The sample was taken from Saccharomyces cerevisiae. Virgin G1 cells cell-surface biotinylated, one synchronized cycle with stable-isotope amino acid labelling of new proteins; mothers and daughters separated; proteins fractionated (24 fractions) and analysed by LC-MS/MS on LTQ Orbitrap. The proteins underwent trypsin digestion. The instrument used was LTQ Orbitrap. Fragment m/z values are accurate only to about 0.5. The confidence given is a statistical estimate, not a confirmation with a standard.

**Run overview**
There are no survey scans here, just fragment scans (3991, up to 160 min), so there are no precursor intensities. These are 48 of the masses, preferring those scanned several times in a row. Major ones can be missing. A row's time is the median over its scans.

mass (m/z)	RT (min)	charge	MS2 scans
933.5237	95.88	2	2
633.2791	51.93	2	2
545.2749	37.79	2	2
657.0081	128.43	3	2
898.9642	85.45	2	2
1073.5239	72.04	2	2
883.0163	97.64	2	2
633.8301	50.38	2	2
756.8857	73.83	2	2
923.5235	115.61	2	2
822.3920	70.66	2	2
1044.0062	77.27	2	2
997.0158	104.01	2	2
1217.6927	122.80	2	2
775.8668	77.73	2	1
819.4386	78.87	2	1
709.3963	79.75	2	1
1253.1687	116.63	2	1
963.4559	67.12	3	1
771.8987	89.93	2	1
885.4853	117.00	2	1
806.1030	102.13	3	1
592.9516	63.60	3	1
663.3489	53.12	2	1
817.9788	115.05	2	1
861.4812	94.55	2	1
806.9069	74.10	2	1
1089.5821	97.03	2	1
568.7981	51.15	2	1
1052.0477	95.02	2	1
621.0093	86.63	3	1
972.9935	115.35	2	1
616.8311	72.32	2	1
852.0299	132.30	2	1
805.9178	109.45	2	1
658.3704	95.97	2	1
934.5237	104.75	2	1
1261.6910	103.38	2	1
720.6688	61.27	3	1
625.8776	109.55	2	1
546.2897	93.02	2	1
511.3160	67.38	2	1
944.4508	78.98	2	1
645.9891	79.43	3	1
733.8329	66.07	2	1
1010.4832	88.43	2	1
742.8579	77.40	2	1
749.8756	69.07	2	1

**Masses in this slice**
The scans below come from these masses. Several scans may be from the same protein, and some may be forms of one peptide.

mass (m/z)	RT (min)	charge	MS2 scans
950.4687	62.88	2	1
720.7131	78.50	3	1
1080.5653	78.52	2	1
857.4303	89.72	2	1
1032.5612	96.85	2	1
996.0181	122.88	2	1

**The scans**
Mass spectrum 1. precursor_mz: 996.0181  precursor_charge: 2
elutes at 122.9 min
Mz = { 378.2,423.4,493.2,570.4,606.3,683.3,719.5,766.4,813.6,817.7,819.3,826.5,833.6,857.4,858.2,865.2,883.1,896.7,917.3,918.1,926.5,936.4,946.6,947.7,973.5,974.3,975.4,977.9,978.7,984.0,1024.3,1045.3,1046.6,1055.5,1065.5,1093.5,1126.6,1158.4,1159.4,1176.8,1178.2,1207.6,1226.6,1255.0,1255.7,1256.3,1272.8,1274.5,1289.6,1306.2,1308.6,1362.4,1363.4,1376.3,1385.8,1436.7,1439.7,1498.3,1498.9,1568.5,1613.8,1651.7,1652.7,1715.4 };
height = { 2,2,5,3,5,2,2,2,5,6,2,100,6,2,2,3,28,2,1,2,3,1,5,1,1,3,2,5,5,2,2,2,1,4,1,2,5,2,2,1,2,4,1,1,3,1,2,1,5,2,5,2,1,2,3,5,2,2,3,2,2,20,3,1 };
Peptide call: IIIPDMTNFLNILDC(cam)AK
Confidence: firm, 99%
Alternative assignments: none
From: Ribosome biogenesis protein TSR1 (TSR1, Q07381)
Peak assignments: y_14²⁺ (826.5), y_15²⁺ (883.1), y_14 (1651.7), y_7 (833.6), y_8 (946.6), y_5 (606.3), y_4 (493.2), y_11 (1308.6), y_10 (1207.6), b_12 (1385.8), b_11-NH3 (1255.7), b_13 (1498.9), y_14 iso1 (1652.7), y_9 (1093.5), y_3 (378.2), y_6 (719.5), b_11 (1272.8), y_8 iso1 (947.7)

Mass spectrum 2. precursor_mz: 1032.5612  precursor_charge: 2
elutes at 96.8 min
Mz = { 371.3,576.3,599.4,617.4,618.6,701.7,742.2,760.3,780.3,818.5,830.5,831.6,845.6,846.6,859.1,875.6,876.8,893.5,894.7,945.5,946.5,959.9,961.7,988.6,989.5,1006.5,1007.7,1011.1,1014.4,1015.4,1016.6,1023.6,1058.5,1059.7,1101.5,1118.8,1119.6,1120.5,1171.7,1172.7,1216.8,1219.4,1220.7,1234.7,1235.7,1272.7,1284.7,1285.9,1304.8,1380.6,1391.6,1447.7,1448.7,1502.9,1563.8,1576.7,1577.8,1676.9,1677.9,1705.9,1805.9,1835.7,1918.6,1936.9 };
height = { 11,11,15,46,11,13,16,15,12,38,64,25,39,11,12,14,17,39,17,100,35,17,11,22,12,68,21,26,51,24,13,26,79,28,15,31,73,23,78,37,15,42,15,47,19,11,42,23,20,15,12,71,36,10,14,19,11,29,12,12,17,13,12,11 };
Peptide call: KTEEEYLLIDESLLQLK
Confidence: firm, 99%
Alternative assignments: none
From: Altered inheritance of mitochondria protein 9, mitochondrial (AIM9, P40053)
Peak assignments: y_8 (945.5), y_9 (1058.5), y_10 (1171.7), b_9 (1119.6), y_12 (1447.7), b_8 (1006.5), y_7 (830.5), b_10 (1234.7), b_5 (617.4), y_11 (1284.7), b_7 (893.5), y_10 iso1 (1172.7), y_12 iso1 (1448.7), y_8 iso1 (946.5), b_14 (1676.9), y_9 iso1 (1059.7), precursor-H2O²⁺ (1023.6), y_7 iso1 (831.6), y_11 iso1 (1285.9), b_9 iso1 (1120.5), y_13 (1576.7), b_10 iso1 (1235.7), b_7 iso1 (894.7), b_9-H2O (1101.5), b_13 (1563.8), b_7-H2O (875.6), b_14 iso1 (1677.9), y_14 (1705.9), b_6 (780.3), b_5 iso1 (618.6), y_13 iso1 (1577.8)

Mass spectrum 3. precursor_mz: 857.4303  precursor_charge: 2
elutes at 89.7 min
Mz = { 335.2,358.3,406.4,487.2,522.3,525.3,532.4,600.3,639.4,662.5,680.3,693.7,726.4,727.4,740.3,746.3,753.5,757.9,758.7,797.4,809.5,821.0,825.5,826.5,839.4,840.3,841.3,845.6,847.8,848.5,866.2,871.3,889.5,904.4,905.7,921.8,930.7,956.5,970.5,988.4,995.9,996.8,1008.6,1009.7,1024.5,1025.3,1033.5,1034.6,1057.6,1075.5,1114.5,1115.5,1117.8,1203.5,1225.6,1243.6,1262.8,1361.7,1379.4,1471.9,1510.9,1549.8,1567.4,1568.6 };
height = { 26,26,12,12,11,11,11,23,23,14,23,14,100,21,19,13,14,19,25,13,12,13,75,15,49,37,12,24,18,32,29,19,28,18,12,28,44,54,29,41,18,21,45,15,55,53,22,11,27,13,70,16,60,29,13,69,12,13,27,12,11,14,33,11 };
Peptide call: IEDIEGTMVSNLAGMK(+6)
Confidence: firm, 99%
Alternative assignments: none
From: Glucose-6-phosphate 1-epimerase (YMR099C, Q03161)
Peak assignments: y_7 (726.4), y_8 (825.5), y_11 (1114.5), y_12 (1243.6), y_9 (956.5), b_9 (988.4), precursor-H2O²⁺ (848.5), b_9-H2O (970.5), b_8 (889.5), y_10 (1057.6), b_3 (358.3), b_5 (600.3), y_6 or b_6-H2O (639.4), y_7 iso1 (727.4), b_7-H2O (740.3), b_8-H2O (871.3), y_11 iso1 (1115.5), y_8 iso1 (826.5), y_12-H2O (1225.6), b_10 (1075.5), y_14 (1471.9), y_5 (525.3)

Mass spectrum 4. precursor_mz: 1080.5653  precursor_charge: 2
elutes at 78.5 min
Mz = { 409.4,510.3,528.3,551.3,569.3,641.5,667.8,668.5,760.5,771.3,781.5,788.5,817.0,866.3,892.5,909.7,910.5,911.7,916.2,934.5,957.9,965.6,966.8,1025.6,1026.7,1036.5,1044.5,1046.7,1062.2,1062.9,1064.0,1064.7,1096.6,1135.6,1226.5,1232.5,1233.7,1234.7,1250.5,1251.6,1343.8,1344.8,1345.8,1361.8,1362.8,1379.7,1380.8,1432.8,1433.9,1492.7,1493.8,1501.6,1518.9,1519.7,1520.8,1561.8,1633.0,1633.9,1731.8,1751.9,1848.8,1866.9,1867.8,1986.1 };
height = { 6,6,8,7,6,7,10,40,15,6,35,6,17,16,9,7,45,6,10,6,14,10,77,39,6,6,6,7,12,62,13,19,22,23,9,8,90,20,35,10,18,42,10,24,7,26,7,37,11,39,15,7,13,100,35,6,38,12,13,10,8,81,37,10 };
Peptide call: IDTVVISAQHADEISTADLR(+6)
Confidence: firm, 99%
Alternative assignments: none
From: S-adenosylmethionine synthase 2 (SAM2, P19358)
Peak assignments: y_14 (1519.7), y_11 (1233.7), b_18 (1866.9), y_18²⁺ (966.8), y_8 (910.5), y_6 (668.5), b_14 (1492.7), y_9 (1025.6), y_15 (1633.0), y_13 (1432.8), b_18 iso1 (1867.8), y_7 (781.5), y_14 iso1 (1520.8), b_12 (1250.5), b_13 (1379.7), y_12 (1361.8), b_11 (1135.6), y_10 (1096.6), y_11 iso1 (1234.7), b_10 (1064.7), y_12-H2O (1343.8), y_15²⁺ (817.0), y_14²⁺ (760.5), b_14 iso1 (1493.8), y_16 (1731.8), y_15 iso1 (1633.9), y_13 iso1 (1433.9), y_17²⁺ (916.2), b_12 iso1 (1251.6), b_17 (1751.9), y_8-H2O (892.5), b_18-H2O (1848.8), b_12-H2O (1232.5), b_5 (528.3), y_14-H2O (1501.6), b_10-H2O (1046.7), b_9-H2O (909.7), b_6 (641.5), b_13 iso1 (1380.8), y_8 iso1 (911.7), y_9 iso1 (1026.7), b_15-H2O (1561.8), b_5-H2O (510.3), y_3 (409.4), a_10 (1036.5), a_8 (771.3)

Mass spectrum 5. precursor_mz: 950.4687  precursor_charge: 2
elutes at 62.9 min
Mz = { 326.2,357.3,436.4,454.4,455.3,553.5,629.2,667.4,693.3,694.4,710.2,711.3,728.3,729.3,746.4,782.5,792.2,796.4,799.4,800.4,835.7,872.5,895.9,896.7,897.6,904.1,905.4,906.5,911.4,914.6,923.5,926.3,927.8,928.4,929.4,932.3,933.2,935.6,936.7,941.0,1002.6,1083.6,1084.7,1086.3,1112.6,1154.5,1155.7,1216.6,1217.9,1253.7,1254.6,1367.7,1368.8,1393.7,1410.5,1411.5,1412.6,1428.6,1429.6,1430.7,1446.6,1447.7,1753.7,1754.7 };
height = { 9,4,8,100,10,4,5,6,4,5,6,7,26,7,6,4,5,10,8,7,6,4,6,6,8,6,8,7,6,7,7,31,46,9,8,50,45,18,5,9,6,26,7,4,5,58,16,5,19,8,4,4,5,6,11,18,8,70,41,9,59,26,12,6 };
Peptide call: ETSTNNVAEGTENVPPIK
Confidence: firm, 99%
Alternative assignments: none
From: Uncharacterized protein YFR016C (YFR016C, P43597)
Peak assignments: y_4 (454.4), b_14-H2O (1428.6), b_14 (1446.6), y_11 (1154.5), b_14-H2O iso1 (1429.6), y_10 (1083.6), b_14 iso1 (1447.7), b_7-H2O (728.3), y_11 iso1 (1155.7), b_17 (1753.7), y_7 (796.4), y_4 iso1 (455.3), b_9-H2O (928.4), y_12 (1253.7), y_8 (897.6), b_8-H2O (799.4), y_10 iso1 (1084.7), b_17 iso1 (1754.7), y_6 (667.4), b_7 (746.4), b_6-H2O (629.2), y_13 iso1 (1368.8), y_5 (553.5), y_13 (1367.7), y_3 (357.3), y_12 iso1 (1254.6)

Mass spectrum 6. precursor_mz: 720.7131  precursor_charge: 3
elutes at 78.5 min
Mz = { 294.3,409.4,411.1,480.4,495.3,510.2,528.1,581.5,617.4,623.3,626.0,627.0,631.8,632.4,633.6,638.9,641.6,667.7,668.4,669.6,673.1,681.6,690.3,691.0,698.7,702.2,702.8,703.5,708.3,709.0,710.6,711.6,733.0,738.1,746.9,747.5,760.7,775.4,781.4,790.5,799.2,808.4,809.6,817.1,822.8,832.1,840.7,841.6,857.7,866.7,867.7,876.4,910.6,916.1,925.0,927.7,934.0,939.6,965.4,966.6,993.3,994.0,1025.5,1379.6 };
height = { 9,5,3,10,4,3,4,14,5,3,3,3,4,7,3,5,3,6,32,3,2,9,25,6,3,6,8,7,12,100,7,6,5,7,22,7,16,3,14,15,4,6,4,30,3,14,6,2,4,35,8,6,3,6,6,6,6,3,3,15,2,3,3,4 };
Same neutral mass as scan 4, in a different charge state and at about the same time. Recurring here: scan 4's b_13, y_3, y_6, y_9, y_14²⁺, y_15²⁺, y_17²⁺ and y_18²⁺.
Peptide call: IDTVVISAQHADEISTADLR(+6)
Confidence: firm, 99%
Alternative assignments: none
From: S-adenosylmethionine synthase 2 (SAM2, P19358)
Peak assignments: y_16²⁺ (866.7), y_6 (668.4), y_15²⁺ (817.1), b_13²⁺ (690.3), b_14²⁺ (746.9), y_14²⁺ (760.7), y_18²⁺ (966.6), b_15²⁺ (790.5), y_5 (581.5), b_16-H2O²⁺ (832.1), y_13-H2O²⁺ or y_13-NH3²⁺ (708.3), y_4 (480.4), y_12²⁺ or b_13-H2O²⁺ (681.6), y_2 (294.3), y_17²⁺ (916.1), b_9 (927.7), b_18²⁺ (934.0), y_3 (409.4), b_13 (1379.6), b_12²⁺ (626.0), b_6 (641.6), y_9 (1025.5)

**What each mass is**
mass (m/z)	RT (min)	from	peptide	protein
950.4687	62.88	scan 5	ETSTNNVAEGTENVPPIK	YFR016C
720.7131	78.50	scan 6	IDTVVISAQHADEISTADLR(+6)	SAM2
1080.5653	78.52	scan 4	IDTVVISAQHADEISTADLR(+6)	SAM2
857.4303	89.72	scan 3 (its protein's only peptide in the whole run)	IEDIEGTMVSNLAGMK(+6)	YMR099C (rests on one peptide)
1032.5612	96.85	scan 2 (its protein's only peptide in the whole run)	KTEEEYLLIDESLLQLK	AIM9 (rests on one peptide)
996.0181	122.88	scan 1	IIIPDMTNFLNILDC(cam)AK	TSR1